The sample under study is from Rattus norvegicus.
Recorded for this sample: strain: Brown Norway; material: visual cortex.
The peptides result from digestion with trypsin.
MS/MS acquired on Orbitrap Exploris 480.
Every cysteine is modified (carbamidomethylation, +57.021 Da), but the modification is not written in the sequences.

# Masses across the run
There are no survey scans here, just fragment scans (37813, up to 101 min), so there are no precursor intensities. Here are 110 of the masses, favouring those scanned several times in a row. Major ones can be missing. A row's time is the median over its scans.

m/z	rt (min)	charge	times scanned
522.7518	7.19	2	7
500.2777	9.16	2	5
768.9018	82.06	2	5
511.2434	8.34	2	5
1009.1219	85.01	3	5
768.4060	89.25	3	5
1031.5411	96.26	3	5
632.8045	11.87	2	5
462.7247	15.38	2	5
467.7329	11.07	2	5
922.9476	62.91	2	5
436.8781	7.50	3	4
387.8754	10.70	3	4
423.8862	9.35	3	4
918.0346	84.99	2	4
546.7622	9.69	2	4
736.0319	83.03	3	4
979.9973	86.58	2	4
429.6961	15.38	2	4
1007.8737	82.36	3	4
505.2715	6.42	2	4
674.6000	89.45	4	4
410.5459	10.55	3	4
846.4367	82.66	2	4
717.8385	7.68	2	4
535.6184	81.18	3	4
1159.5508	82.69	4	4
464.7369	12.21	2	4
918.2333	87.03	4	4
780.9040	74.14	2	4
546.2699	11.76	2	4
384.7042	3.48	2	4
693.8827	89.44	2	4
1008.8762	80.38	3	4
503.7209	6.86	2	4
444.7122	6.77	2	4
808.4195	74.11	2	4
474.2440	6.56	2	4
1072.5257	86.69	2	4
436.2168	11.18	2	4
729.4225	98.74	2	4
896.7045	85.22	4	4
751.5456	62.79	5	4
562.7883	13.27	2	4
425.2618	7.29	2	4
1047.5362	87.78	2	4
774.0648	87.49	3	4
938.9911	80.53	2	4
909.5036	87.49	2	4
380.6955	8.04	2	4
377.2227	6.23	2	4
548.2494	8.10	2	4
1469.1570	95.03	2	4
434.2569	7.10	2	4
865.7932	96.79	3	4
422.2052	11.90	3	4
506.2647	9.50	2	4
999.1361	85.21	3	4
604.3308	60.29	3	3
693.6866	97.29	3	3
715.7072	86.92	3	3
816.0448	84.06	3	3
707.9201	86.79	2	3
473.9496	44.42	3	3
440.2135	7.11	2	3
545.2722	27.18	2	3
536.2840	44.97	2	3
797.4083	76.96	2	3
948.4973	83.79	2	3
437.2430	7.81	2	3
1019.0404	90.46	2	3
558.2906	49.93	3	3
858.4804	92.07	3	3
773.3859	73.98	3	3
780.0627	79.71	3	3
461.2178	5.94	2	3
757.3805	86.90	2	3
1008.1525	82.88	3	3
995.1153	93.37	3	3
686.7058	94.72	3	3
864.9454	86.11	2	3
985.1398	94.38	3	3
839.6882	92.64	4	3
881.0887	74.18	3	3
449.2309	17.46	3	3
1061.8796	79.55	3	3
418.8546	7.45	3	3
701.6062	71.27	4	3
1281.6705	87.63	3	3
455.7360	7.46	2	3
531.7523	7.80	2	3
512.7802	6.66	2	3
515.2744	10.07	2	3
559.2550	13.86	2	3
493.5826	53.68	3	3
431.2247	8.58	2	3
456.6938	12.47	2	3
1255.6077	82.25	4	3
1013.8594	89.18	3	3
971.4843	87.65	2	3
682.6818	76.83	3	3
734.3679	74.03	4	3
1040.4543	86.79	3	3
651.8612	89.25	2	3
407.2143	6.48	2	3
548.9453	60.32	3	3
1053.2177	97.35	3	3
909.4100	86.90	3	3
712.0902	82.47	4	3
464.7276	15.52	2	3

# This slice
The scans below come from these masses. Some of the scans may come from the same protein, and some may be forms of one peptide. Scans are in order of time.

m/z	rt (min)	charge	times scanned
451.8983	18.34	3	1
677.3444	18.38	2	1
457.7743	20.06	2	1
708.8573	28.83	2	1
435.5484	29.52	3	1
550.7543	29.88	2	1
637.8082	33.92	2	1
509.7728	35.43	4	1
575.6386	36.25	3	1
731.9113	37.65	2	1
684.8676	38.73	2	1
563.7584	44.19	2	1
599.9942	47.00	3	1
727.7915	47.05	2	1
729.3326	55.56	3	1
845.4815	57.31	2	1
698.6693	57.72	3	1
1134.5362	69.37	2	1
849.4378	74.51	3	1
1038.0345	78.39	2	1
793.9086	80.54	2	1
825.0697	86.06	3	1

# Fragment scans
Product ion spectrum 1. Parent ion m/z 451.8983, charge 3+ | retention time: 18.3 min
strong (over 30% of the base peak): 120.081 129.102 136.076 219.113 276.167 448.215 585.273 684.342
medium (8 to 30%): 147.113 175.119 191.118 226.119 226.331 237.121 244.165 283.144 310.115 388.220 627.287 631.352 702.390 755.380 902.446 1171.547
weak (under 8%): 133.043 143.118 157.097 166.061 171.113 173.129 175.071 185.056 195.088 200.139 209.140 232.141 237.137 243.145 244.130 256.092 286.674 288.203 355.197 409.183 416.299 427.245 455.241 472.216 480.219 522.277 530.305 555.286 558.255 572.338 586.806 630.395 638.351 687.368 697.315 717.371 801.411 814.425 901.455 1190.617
Fragment annotation: 147.113 -> y_1 | 244.165 -> y_2 | 572.338 -> y_5 | 286.674 -> y_5^2 | 687.368 -> y_6 | 801.411 -> y_7 | 522.277 -> y_9^2 | 1190.617 -> y_10 | 129.102 -> y_1-H2O | 355.197 -> y_3-H2O | 586.806 -> y_10-H2O^2 | 283.144 -> a_2 | 472.216 -> NKND internal | 120.081 -> immonium F | 136.076 -> immonium Y
Possible sequences:
* YFNKNDAKEPK - confident
Protein: ArfGAP with dual PH domains 1 (Adap1, A0A8I5ZRW6)
Likely co-fragmented peptide: FAVHGDTR (2+), giving 175.119 -> y_1 | 219.113 -> b_2 | 276.167 -> y_2 | 448.215 -> y_4 | 455.241 -> b_4 | 585.273 -> y_5 | 627.287 -> b_6 | 684.342 -> y_6 | 755.380 -> y_7

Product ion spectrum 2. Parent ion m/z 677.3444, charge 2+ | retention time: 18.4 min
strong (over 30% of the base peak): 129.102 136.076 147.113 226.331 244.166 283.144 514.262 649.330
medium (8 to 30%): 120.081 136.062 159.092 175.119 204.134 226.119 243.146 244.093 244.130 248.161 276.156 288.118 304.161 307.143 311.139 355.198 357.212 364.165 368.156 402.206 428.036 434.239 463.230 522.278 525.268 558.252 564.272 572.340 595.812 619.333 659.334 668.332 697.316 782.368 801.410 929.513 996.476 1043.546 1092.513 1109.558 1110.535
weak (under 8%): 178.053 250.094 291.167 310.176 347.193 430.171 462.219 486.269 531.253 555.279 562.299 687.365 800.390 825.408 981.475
Same neutral mass as scan 1, in a different charge state and at about the same time. Recurring here: that scan's y_1, y_2, y_5, y_6, y_7 and y_9^2.
Fragment annotation: 147.113 -> y_1 | 244.166 -> y_2 | 572.340 -> y_5 | 687.365 -> y_6 | 801.410 -> y_7 | 929.513 -> y_8 | 1043.546 -> y_9 | 522.278 -> y_9^2 | 595.812 -> y_10^2 | 311.139 -> b_2 | 981.475 -> b_8 | 129.102 -> y_1-H2O | 355.198 -> y_3-H2O | 1092.513 -> b_9-H2O | 283.144 -> a_2 | 668.332 -> precursor-H2O^2 | 120.081 -> immonium F | 136.076 -> immonium Y
Possible sequences:
* YFNKNDAKEPK - confident
Protein: ArfGAP with dual PH domains 1 (Adap1, A0A8I5ZRW6)

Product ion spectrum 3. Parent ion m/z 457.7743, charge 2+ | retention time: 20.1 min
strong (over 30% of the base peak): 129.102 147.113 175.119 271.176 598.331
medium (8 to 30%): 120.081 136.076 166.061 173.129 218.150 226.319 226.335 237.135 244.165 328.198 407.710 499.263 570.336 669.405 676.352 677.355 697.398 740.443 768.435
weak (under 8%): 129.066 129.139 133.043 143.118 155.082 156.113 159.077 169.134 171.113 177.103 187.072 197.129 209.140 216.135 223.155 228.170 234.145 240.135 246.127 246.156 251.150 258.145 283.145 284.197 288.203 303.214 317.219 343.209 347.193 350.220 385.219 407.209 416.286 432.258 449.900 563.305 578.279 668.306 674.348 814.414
Fragment annotation: 147.113 -> y_1 | 218.150 -> y_2 | 317.219 -> y_3 | 416.286 -> y_4 | 385.219 -> b_3 | 499.263 -> b_4 | 598.331 -> b_5 | 697.398 -> b_6 | 768.435 -> b_7 | 129.102 -> y_1-H2O | 570.336 -> a_5 | 669.405 -> a_6 | 740.443 -> a_7
Possible sequences:
* RLDNVVAK - likely
Protein: Neuroendocrine protein 7B2 (Scg5, P27682), if the peptide is right

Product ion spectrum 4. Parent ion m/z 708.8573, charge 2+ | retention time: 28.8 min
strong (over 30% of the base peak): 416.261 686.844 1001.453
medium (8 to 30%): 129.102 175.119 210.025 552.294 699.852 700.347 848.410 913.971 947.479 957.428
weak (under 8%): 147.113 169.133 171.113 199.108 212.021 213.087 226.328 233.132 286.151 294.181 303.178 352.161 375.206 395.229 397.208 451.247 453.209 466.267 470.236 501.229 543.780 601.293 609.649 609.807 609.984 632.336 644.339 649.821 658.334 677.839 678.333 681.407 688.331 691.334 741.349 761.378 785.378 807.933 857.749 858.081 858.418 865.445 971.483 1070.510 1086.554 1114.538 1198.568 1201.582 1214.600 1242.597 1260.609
Fragment annotation: 175.119 -> y_1 | 303.178 -> y_2 | 416.261 -> y_3 | 632.336 -> y_5 | 761.378 -> y_6 | 848.410 -> y_7 | 947.479 -> y_8 | 552.294 -> y_9^2 | 609.807 -> y_10^2 | 658.334 -> y_11^2 | 199.108 -> b_2 | 470.236 -> b_4 | 785.378 -> b_7 | 1001.453 -> b_9 | 501.229 -> b_9^2 | 1114.538 -> b_10 | 1242.597 -> b_11 | 286.151 -> y_2-NH3 | 1086.554 -> y_9-NH3 | 543.780 -> y_9-NH3^2 | 1201.582 -> y_10-NH3 | 601.293 -> y_10-NH3^2 | 649.821 -> y_11-NH3^2 | 453.209 -> b_4-NH3 | 171.113 -> a_2 | 1214.600 -> a_11 | 699.852 -> precursor-H2O^2 | 700.347 -> precursor-NH3^2 | 213.087 -> PD internal
Possible sequences:
* TPDRVSETDIQR - confident
Protein: Neuroendocrine protein 7B2 (Scg5, P27682)

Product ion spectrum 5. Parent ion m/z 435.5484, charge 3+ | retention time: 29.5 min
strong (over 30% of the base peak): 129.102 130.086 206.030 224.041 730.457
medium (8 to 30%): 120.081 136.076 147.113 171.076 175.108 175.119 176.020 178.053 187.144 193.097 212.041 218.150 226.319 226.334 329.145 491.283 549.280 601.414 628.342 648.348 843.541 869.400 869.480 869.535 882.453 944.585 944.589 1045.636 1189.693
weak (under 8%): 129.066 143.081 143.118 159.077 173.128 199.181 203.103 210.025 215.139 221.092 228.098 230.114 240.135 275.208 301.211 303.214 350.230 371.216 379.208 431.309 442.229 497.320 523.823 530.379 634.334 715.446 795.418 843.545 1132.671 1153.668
Fragment annotation: 147.113 -> y_1 | 275.208 -> y_2 | 549.280 -> y_4 | 648.348 -> y_5 | 795.418 -> y_6 | 882.453 -> y_7 | 203.103 -> b_2 | 129.102 -> y_1-H2O | 130.086 -> y_1-NH3 | 175.108 -> a_2 | 120.081 -> immonium F | 136.076 -> immonium Y
Possible sequences:
* TTGYSFVNCKK - confident
Protein: Elongation factor Ts, mitochondrial (Tsfm, Q9QYU2)

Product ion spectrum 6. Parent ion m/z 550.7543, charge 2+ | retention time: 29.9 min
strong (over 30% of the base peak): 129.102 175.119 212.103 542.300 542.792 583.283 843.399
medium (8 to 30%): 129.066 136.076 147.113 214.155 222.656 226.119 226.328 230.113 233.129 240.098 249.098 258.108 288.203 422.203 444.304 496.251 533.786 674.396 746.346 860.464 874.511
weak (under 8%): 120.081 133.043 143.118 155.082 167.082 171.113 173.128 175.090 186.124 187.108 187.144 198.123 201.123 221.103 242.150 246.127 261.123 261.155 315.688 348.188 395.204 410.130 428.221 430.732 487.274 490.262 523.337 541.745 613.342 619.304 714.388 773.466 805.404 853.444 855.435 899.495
Fragment annotation: 175.119 -> y_1 | 395.204 -> y_3 | 496.251 -> y_4 | 583.283 -> y_5 | 746.346 -> y_6 | 843.399 -> y_7 | 422.203 -> y_7^2 | 258.108 -> b_2 | 240.098 -> b_2-H2O | 230.113 -> a_2 | 541.745 -> precursor-H2O^2 | 136.076 -> immonium Y
Possible sequences:
* QEPYSTGYR - confident
Protein: ArfGAP with dual PH domains 1 (Adap1, A0A8I5ZRW6)
Likely co-fragmented peptide: KSDGKIDVSVEAASGGK (3+), giving 147.113 -> y_1 | 261.155 -> y_3 | 348.188 -> y_4 | 490.262 -> y_6 | 619.304 -> y_7 | 805.404 -> y_9

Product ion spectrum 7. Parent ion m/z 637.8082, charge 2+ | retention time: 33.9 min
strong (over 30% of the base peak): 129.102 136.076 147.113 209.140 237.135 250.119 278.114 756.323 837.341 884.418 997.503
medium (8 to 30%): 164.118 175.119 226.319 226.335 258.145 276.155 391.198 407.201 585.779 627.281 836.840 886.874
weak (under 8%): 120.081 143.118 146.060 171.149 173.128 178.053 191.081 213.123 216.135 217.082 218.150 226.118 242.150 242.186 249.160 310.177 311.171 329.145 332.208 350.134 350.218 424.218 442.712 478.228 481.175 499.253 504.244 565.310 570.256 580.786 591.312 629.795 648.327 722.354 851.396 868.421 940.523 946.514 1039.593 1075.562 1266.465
Fragment annotation: 147.113 -> y_1 | 276.155 -> y_2 | 570.256 -> y_4 | 627.281 -> y_5 | 756.323 -> y_6 | 884.418 -> y_7 | 442.712 -> y_7^2 | 997.503 -> y_8 | 499.253 -> y_8^2 | 580.786 -> y_9^2 | 278.114 -> b_2 | 391.198 -> b_3 | 868.421 -> b_7 | 129.102 -> y_1-H2O | 258.145 -> y_2-H2O | 851.396 -> b_7-NH3 | 250.119 -> a_2 | 242.186 -> LK internal | 350.134 -> EGY internal | 478.228 -> KEGY internal | 481.175 -> EGYM internal | 136.076 -> immonium Y
Possible sequences:
* NYLKEGYMEK - confident
Protein: ArfGAP with dual PH domains 1 (Adap1, A0A8I5ZRW6)

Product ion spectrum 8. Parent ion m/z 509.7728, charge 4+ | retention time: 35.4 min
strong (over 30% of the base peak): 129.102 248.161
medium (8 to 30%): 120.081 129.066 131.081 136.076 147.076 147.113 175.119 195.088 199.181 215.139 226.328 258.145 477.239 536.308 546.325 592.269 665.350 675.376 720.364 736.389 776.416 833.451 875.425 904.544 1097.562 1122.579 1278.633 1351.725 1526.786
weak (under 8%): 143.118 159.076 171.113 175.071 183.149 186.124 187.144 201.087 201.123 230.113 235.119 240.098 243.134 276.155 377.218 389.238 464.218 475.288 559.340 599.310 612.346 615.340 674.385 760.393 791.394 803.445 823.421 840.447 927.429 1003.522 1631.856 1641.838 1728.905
Fragment annotation: 175.119 -> y_1 | 477.239 -> y_4 | 592.269 -> y_5 | 720.364 -> y_6 | 833.451 -> y_7 | 1097.562 -> y_9 | 1631.856 -> y_14 | 1728.905 -> y_15 | 171.113 -> b_2 | 599.310 -> b_6 | 840.447 -> b_8 | 823.421 -> b_8-NH3 | 143.118 -> a_2 | 136.076 -> immonium Y
Possible sequences:
* IGHPHGLQVTYLKDNSTR - confident
Protein: ArfGAP with dual PH domains 1 (Adap1, A0A8I5ZRW6)

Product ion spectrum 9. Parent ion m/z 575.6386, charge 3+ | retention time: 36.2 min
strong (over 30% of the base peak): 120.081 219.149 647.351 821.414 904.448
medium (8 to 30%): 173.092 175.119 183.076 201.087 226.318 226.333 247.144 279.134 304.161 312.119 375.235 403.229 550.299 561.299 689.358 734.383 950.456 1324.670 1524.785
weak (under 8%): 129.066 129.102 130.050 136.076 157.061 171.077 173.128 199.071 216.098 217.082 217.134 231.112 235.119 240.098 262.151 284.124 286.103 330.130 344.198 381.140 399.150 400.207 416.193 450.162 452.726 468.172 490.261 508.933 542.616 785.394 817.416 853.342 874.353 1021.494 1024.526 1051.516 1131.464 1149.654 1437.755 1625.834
Fragment annotation: 175.119 -> y_1 | 1324.670 -> y_10 | 1437.755 -> y_11 | 1524.785 -> y_12 | 508.933 -> y_12^3 | 1625.834 -> y_13 | 542.616 -> y_13^3 | 1024.526 -> b_9 | 821.414 -> y_6-NH3 | 173.128 -> a_2
Possible sequences:
* VTSLGKDWHRPCLR - probable
Protein: Cysteine-rich protein 2 (Crip2, P36201)
Likely co-fragmented peptide: VFSQQADLSR (2+), giving 247.144 -> b_2 | 262.151 -> y_2 | 375.235 -> y_3 | 490.261 -> y_4 | 561.299 -> y_5 | 689.358 -> y_6 | 817.416 -> y_7 | 904.448 -> y_8 | 1051.516 -> y_9

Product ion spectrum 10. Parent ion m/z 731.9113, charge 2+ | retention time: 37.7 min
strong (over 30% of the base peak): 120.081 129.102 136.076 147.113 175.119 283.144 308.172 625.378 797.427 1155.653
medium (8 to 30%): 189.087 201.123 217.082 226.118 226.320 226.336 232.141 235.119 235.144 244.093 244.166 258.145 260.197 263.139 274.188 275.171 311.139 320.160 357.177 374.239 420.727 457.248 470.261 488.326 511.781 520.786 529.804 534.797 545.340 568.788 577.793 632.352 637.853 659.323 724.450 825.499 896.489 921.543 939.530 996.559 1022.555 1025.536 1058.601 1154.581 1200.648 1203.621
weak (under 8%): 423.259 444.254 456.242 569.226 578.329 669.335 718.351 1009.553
Against scan 8, this peptide measures about 573.25 Da lighter. Shifted by that mass: that scan's y_6 to 147.113 (y_1 here), y_7 to 260.197 (y_2 here), y_14 to 1058.601 (y_9 here), y_15 to 1155.653 (y_10 here).
Fragment annotation: 147.113 -> y_1 | 260.197 -> y_2 | 423.259 -> y_3 | 921.543 -> y_8 | 1058.601 -> y_9 | 529.804 -> y_9^2 | 1155.653 -> y_10 | 578.329 -> y_10^2 | 308.172 -> b_3 | 420.727 -> b_8^2 | 470.261 -> b_9^2 | 520.786 -> b_10^2 | 1203.621 -> b_11 | 129.102 -> y_1-H2O | 637.853 -> y_11-H2O^2 | 1022.555 -> b_10-H2O | 511.781 -> b_10-H2O^2 | 632.352 -> PHGLQV internal | 136.076 -> immonium Y
Possible sequences:
* IGHPHGLQVTYLK - confident
Protein: ArfGAP with dual PH domains 1 (Adap1, A0A8I5ZRW6)
Likely co-fragmented peptide: FYEEVHDLERK (2+), giving 311.139 -> b_2 | 545.340 -> y_4 | 569.226 -> b_4 | 797.427 -> y_6 | 896.489 -> y_7 | 1025.536 -> y_8 | 1154.581 -> y_9

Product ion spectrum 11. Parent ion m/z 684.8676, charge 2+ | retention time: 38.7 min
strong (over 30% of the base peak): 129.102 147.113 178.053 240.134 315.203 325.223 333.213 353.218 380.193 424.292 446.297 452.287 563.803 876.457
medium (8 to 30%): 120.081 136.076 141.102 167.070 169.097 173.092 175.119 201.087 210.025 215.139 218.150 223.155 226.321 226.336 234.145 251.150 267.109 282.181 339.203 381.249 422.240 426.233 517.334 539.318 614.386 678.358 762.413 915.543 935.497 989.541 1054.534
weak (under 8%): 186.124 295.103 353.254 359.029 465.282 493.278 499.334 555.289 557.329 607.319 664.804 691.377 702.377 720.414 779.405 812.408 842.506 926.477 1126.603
Fragment annotation: 147.113 -> y_1 | 218.150 -> y_2 | 315.203 -> y_3 | 691.377 -> y_6 | 762.413 -> y_7 | 876.457 -> y_8 | 989.541 -> y_9 | 1126.603 -> y_10 | 563.803 -> y_10^2 | 380.193 -> b_3 | 493.278 -> b_4 | 607.319 -> b_5 | 678.358 -> b_6 | 779.405 -> b_7 | 926.477 -> b_8 | 1054.534 -> b_9 | 129.102 -> y_1-H2O | 426.233 -> y_4-NH3 | 555.289 -> y_10-NH3^2 | 215.139 -> a_2 | 465.282 -> a_4 | 120.081 -> immonium F
Possible sequences:
* IEHLNATFQPAK - confident
Protein: ArfGAP with dual PH domains 1 (Adap1, A0A8I5ZRW6)

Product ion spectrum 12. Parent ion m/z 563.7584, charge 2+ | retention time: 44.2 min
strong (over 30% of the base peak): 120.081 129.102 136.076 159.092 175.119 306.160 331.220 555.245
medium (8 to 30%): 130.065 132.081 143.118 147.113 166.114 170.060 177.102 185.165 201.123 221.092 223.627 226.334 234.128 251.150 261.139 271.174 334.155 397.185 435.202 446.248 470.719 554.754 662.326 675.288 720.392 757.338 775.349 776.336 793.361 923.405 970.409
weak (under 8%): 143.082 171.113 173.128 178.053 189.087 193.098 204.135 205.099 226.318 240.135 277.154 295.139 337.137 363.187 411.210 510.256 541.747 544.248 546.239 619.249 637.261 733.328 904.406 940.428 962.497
Fragment annotation: 175.119 -> y_1 | 331.220 -> y_2 | 446.248 -> y_3 | 793.361 -> y_6 | 397.185 -> y_6^2 | 940.428 -> y_7 | 470.719 -> y_7^2 | 334.155 -> b_2 | 435.202 -> b_3 | 544.248 -> y_4-NH3 | 675.288 -> y_5-NH3 | 775.349 -> y_6-H2O | 776.336 -> y_6-NH3 | 923.405 -> y_7-NH3 | 306.160 -> a_2 | 554.754 -> precursor-H2O^2 | 555.245 -> precursor-NH3^2 | 120.081 -> immonium F | 159.092 -> immonium W
Possible sequences:
* WFTMDDRR - confident
Protein: ArfGAP with dual PH domains 1 (Adap1, A0A8I5ZRW6)

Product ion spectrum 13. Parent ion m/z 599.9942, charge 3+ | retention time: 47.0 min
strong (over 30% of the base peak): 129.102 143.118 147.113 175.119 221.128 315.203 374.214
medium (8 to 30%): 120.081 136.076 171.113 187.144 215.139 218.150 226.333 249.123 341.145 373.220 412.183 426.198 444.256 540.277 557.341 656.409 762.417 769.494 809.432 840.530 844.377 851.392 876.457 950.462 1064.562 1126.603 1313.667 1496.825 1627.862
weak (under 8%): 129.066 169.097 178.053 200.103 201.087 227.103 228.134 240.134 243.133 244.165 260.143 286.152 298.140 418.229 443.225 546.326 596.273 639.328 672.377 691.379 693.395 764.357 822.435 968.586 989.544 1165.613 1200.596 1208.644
Compared with scan 11, the neutral mass is about 429.24 Da heavier. Recurring here: that scan's y_1, y_2, y_3, y_6, y_7, y_8, y_9 and y_10. Shifted by that mass: scan 11's b_3 to 809.432 (b_7 here), b_7 to 1208.644 (b_11 here).
Fragment annotation: 147.113 -> y_1 | 218.150 -> y_2 | 315.203 -> y_3 | 691.379 -> y_6 | 762.417 -> y_7 | 876.457 -> y_8 | 989.544 -> y_9 | 1126.603 -> y_10 | 1496.825 -> y_13 | 1627.862 -> y_14 | 171.113 -> b_2 | 672.377 -> b_6 | 809.432 -> b_7 | 1208.644 -> b_11 | 129.102 -> y_1-H2O | 143.118 -> a_2 | 120.081 -> immonium F
Possible sequences:
* AVMKIEHLNATFQPAK - confident
Protein: ArfGAP with dual PH domains 1 (Adap1, A0A8I5ZRW6)

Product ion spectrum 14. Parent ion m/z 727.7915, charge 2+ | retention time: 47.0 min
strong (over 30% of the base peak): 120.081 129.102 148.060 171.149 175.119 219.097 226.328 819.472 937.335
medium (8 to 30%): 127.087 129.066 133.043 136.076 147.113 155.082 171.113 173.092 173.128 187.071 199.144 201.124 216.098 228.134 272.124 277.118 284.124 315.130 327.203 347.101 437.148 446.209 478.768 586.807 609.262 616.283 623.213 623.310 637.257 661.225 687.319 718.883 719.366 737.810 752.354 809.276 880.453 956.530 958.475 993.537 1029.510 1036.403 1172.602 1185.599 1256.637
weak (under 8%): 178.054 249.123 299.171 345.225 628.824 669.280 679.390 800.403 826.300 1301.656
Fragment annotation: 148.060 -> y_1 | 219.097 -> y_2 | 277.118 -> b_2 | 437.148 -> b_3 | 623.213 -> b_5 | 809.276 -> b_7 | 937.335 -> b_8 | 1036.403 -> b_9 | 249.123 -> a_2 | 272.124 -> AEA internal | 299.171 -> QVA internal | 315.130 -> GEQ internal | 347.101 -> ECG internal | 120.081 -> immonium F | 133.043 -> immonium C(cam)
Possible sequences:
* FECGEGEQVAEAE - confident
Protein: Elongation factor Ts, mitochondrial (Tsfm, Q9QYU2)

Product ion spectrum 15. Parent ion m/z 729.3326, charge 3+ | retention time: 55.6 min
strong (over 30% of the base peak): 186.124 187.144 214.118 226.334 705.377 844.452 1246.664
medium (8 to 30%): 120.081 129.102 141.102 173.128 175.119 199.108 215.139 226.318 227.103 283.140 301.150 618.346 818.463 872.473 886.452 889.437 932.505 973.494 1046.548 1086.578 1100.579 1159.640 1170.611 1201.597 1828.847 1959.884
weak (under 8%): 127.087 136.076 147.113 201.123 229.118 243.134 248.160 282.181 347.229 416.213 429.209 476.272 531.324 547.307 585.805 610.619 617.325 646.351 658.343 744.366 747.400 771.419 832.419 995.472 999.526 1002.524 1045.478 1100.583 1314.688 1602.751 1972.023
Fragment annotation: 175.119 -> y_1 | 744.366 -> y_12^2 | 1602.751 -> y_13 | 1828.847 -> y_15 | 1959.884 -> y_16 | 227.103 -> b_2 | 199.108 -> a_2
Possible sequences:
* PEMPEDMEQEEVNIPSRR - probable
Protein: Methionine adenosyltransferase 2 subunit beta (rCG_33311, A6HDK3)
Likely co-fragmented peptide: TLTGKEIEIDIEPTDKVER (3+), giving 215.139 -> b_2 | 531.324 -> y_4 | 646.351 -> y_5 | 747.400 -> y_6 | 844.452 -> y_7 | 872.473 -> b_8 | 973.494 -> y_8 | 1086.578 -> y_9 | 1100.583 -> b_10 | 1201.597 -> y_10 | 1314.688 -> y_11 | 1972.023 -> y_17

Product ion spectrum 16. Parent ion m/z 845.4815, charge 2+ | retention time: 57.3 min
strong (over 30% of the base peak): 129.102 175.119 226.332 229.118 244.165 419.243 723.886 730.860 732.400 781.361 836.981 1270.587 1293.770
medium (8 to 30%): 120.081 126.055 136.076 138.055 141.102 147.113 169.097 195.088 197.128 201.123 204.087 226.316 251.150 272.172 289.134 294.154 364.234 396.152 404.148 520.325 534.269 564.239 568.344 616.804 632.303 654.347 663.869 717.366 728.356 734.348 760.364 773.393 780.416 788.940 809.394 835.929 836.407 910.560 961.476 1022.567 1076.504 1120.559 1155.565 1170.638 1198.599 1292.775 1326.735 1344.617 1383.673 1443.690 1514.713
Fragment annotation: 175.119 -> y_1 | 272.172 -> y_2 | 910.560 -> y_8 | 1170.638 -> y_10 | 1326.735 -> y_12 | 663.869 -> y_12^2 | 732.400 -> y_13^2 | 788.940 -> y_14^2 | 364.234 -> b_3 | 520.325 -> b_5 | 780.416 -> b_7 | 1022.567 -> y_9-NH3 | 723.886 -> y_13-NH3^2 | 294.154 -> HGV internal
Possible sequences:
* LLHGVMEQLGIARPR - confident
Protein: Neuroendocrine protein 7B2 (Scg5, P27682)

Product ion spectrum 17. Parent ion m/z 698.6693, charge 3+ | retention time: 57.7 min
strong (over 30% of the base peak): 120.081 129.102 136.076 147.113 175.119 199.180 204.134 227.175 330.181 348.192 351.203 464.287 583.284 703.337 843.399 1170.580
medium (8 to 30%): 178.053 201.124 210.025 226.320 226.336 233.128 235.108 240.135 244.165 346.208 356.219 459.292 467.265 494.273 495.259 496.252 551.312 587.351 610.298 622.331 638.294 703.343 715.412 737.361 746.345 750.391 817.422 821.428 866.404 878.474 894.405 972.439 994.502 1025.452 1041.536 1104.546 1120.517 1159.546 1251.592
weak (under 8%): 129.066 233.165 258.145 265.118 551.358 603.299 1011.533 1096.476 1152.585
Relative to scan 6, this peptide measures about 993.49 Da heavier. The peaks in common include that scan's y_1, y_4, y_5, y_6 and y_7. Shifted by that mass: scan 6's b_2 to 1251.592 (b_10 here).
Fragment annotation: 175.119 -> y_1 | 496.252 -> y_4 | 583.284 -> y_5 | 746.345 -> y_6 | 843.399 -> y_7 | 972.439 -> y_8 | 638.294 -> b_5 | 737.361 -> b_6 | 866.404 -> b_7 | 994.502 -> b_8 | 1251.592 -> b_10 | 1104.546 -> b_9-H2O | 610.298 -> a_5 | 120.081 -> immonium F | 136.076 -> immonium Y
Possible sequences:
* [-17.0265]-QEFLHVEKQEPYSTGYR - confident
Protein: ArfGAP with dual PH domains 1 (Adap1, A0A8I5ZRW6)
Likely co-fragmented peptide: LAKVDATEESDLAQQYGVR (3+), giving 494.273 -> y_4 | 622.331 -> y_5 | 750.391 -> y_6 | 821.428 -> y_7 | 1159.546 -> b_11

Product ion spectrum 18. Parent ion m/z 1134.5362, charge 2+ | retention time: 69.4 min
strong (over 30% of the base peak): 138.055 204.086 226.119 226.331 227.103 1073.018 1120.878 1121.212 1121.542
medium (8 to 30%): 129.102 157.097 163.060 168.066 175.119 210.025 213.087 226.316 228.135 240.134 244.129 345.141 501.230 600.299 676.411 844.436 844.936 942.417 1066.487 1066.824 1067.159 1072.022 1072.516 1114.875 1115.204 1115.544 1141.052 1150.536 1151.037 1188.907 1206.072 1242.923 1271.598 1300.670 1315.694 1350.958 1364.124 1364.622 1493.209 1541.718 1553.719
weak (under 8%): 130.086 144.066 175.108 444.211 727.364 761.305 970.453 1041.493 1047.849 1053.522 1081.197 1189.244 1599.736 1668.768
Fragment annotation: 244.129 -> y_2 | 727.364 -> y_7 | 1668.768 -> y_15 | 157.097 -> b_2 | 501.230 -> b_6 | 600.299 -> b_7 | 1541.718 -> b_15 | 226.119 -> y_2-H2O | 227.103 -> y_2-NH3 | 129.102 -> a_2
Possible sequences:
* GVN[+0.9840]TGAVGSYIYDKDPEGTVQP - possible
Protein: Cysteine-rich protein 2 (Crip2, P36201), if the peptide is right

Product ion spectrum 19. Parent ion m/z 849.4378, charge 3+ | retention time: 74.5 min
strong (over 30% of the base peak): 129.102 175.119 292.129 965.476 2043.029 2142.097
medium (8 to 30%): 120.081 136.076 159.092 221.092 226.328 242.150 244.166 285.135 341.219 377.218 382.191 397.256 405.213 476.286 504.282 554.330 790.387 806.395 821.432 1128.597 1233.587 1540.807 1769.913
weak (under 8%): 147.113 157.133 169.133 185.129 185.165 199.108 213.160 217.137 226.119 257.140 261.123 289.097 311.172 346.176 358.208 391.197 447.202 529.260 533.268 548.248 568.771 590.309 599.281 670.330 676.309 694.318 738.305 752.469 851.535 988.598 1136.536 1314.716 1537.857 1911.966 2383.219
Fragment annotation: 175.119 -> y_1 | 1314.716 -> y_11 | 1540.807 -> y_13 | 821.432 -> y_14^2 | 1769.913 -> y_15 | 965.476 -> y_16^2 | 2043.029 -> y_17 | 2142.097 -> y_18 | 2383.219 -> y_21 | 221.092 -> b_2 | 292.129 -> b_3 | 405.213 -> b_4 | 504.282 -> b_5 | 377.218 -> a_4 | 476.286 -> a_5 | 157.133 -> AL-CO internal | 185.129 -> AL internal | 185.165 -> LV-CO internal | 199.108 -> TP internal | 213.160 -> LV internal | 242.150 -> QI internal | 289.097 -> CQ internal | 341.219 -> GALV internal | 136.076 -> immonium Y
Possible sequences:
* YGALVICQTPEQITNLEEVGRR - confident
Protein: Elongation factor Ts, mitochondrial (Tsfm, Q9QYU2)

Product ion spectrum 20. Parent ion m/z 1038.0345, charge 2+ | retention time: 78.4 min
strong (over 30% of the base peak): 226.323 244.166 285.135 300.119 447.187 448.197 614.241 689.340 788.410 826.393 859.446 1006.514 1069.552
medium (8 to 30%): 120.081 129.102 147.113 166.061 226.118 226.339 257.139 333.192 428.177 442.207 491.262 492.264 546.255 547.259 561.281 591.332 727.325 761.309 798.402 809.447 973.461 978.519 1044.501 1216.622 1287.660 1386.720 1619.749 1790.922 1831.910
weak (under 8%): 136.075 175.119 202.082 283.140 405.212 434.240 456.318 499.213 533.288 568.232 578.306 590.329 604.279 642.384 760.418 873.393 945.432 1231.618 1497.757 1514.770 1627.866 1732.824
Fragment annotation: 147.113 -> y_1 | 244.166 -> y_2 | 456.318 -> y_4 | 642.384 -> y_6 | 1069.552 -> y_11 | 1216.622 -> y_12 | 1287.660 -> y_13 | 1386.720 -> y_14 | 1627.866 -> y_16 | 1790.922 -> y_17 | 285.135 -> b_2 | 448.197 -> b_3 | 561.281 -> b_4 | 689.340 -> b_5 | 788.410 -> b_6 | 859.446 -> b_7 | 1006.514 -> b_8 | 1231.618 -> b_11 | 1619.749 -> b_15 | 1732.824 -> b_16 | 1831.910 -> b_17 | 129.102 -> y_1-H2O | 1497.757 -> y_15-NH3 | 257.139 -> a_2 | 533.288 -> a_4 | 760.418 -> a_6 | 978.519 -> a_8 | 226.118 -> PGA internal | 405.212 -> YLQ internal | 428.177 -> PGASD internal | 499.213 -> PGASDA internal | 120.081 -> immonium F | 136.075 -> immonium Y
Possible sequences:
* FHYLQVAFPGASDADLVPK - confident
Protein: ArfGAP with dual PH domains 1 (Adap1, A0A8I5ZRW6)

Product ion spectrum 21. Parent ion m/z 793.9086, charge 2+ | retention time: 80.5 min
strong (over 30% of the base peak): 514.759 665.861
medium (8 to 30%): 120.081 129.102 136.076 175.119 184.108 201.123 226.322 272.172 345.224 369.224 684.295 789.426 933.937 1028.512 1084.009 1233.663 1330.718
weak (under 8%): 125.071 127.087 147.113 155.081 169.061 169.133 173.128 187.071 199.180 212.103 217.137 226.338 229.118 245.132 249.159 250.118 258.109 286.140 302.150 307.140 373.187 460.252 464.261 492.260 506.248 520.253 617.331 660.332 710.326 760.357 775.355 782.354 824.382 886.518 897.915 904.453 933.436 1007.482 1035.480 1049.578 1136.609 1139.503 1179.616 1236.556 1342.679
Fragment annotation: 175.119 -> y_1 | 464.261 -> y_4 | 789.426 -> y_7 | 904.453 -> y_8 | 1179.616 -> y_10 | 1342.679 -> y_11 | 245.132 -> b_2 | 217.137 -> a_2 | 120.081 -> immonium F | 136.076 -> immonium Y
Possible sequences:
* LMYFKDPLDAFAR - probable
Protein: ArfGAP with dual PH domains 1 (Adap1, A0A8I5ZRW6)
Likely co-fragmented peptide: NPPGFAFVEFEDPRDAEDAVR (3+), giving 212.103 -> b_2 | 345.224 -> y_3 | 460.252 -> y_4 | 660.332 -> y_6 | 775.355 -> y_7 | 1028.512 -> y_9

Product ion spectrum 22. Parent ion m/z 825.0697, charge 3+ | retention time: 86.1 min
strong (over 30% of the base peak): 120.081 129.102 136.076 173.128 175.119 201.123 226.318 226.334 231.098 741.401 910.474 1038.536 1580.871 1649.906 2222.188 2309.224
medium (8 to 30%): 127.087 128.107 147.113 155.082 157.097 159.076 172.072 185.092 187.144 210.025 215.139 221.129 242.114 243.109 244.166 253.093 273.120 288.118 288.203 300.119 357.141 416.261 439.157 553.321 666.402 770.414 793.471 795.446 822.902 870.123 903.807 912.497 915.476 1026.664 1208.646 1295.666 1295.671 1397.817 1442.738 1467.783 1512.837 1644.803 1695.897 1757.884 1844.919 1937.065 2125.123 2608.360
Fragment annotation: nothing assigned
Possible sequences: no reliable match
Several fragments fit a peptide of similar m/z: VTNGAFTGEISPGMIKDLGATWVVLGHSERR (4+), giving 175.119 -> y_1 | 201.123 -> b_2 | 1467.783 -> y_13 | 1580.871 -> y_14 | 1695.897 -> y_15 | 1937.065 -> y_17 | 2125.123 -> y_19 | 2222.188 -> y_20 | 2309.224 -> y_21 | 2608.360 -> y_24

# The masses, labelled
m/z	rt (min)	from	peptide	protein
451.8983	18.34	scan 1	YFNKNDAKEPK	Adap1
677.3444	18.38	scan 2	YFNKNDAKEPK	Adap1
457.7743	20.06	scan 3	RLDNVVAK (uncertain)	Scg5, if the peptide is right
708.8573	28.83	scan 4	TPDRVSETDIQR	Scg5
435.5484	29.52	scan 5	TTGYSFVNCKK	Tsfm
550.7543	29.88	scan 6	QEPYSTGYR	Adap1
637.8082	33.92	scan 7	NYLKEGYMEK	Adap1
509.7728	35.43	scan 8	IGHPHGLQVTYLKDNSTR	Adap1
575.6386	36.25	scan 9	VTSLGKDWHRPCLR	Crip2
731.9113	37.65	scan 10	IGHPHGLQVTYLK	Adap1
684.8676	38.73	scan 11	IEHLNATFQPAK	Adap1
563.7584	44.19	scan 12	WFTMDDRR	Adap1
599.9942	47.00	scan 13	AVMKIEHLNATFQPAK	Adap1
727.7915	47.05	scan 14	FECGEGEQVAEAE	Tsfm
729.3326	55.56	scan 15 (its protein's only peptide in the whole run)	PEMPEDMEQEEVNIPSRR	Methionine adenosyltransferase 2 subunit beta (A6HDK3) (rests on one peptide)
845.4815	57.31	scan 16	LLHGVMEQLGIARPR	Scg5
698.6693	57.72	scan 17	[-17.0265]-QEFLHVEKQEPYSTGYR	Adap1
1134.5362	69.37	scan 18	GVN[+0.9840]TGAVGSYIYDKDPEGTVQP (uncertain)	Crip2, if the peptide is right
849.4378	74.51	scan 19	YGALVICQTPEQITNLEEVGRR	Tsfm
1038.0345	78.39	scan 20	FHYLQVAFPGASDADLVPK	Adap1
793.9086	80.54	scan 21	LMYFKDPLDAFAR	Adap1
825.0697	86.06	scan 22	not assigned	-

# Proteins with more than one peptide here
- Scans 1, 2, 6, 7, 8, 10, 11, 12, 13, 17, 20 and 21: 11 peptides of ArfGAP with dual PH domains 1 (Adap1, A0A8I5ZRW6). These scans cover residues 166-182, 212-256, 280-298, 302-311 and 324-344 of its 424 residues.
- Scans 4 and 16: 2 peptides of Neuroendocrine protein 7B2 (Scg5, P27682). These scans cover residues 29-55 of its 210 residues. Scan 3 may belong here too.
- Scans 5, 14 and 19: 3 peptides of Elongation factor Ts, mitochondrial (Tsfm, Q9QYU2). These scans cover residues 55-65, 233-254 and 312-324 of its 324 residues.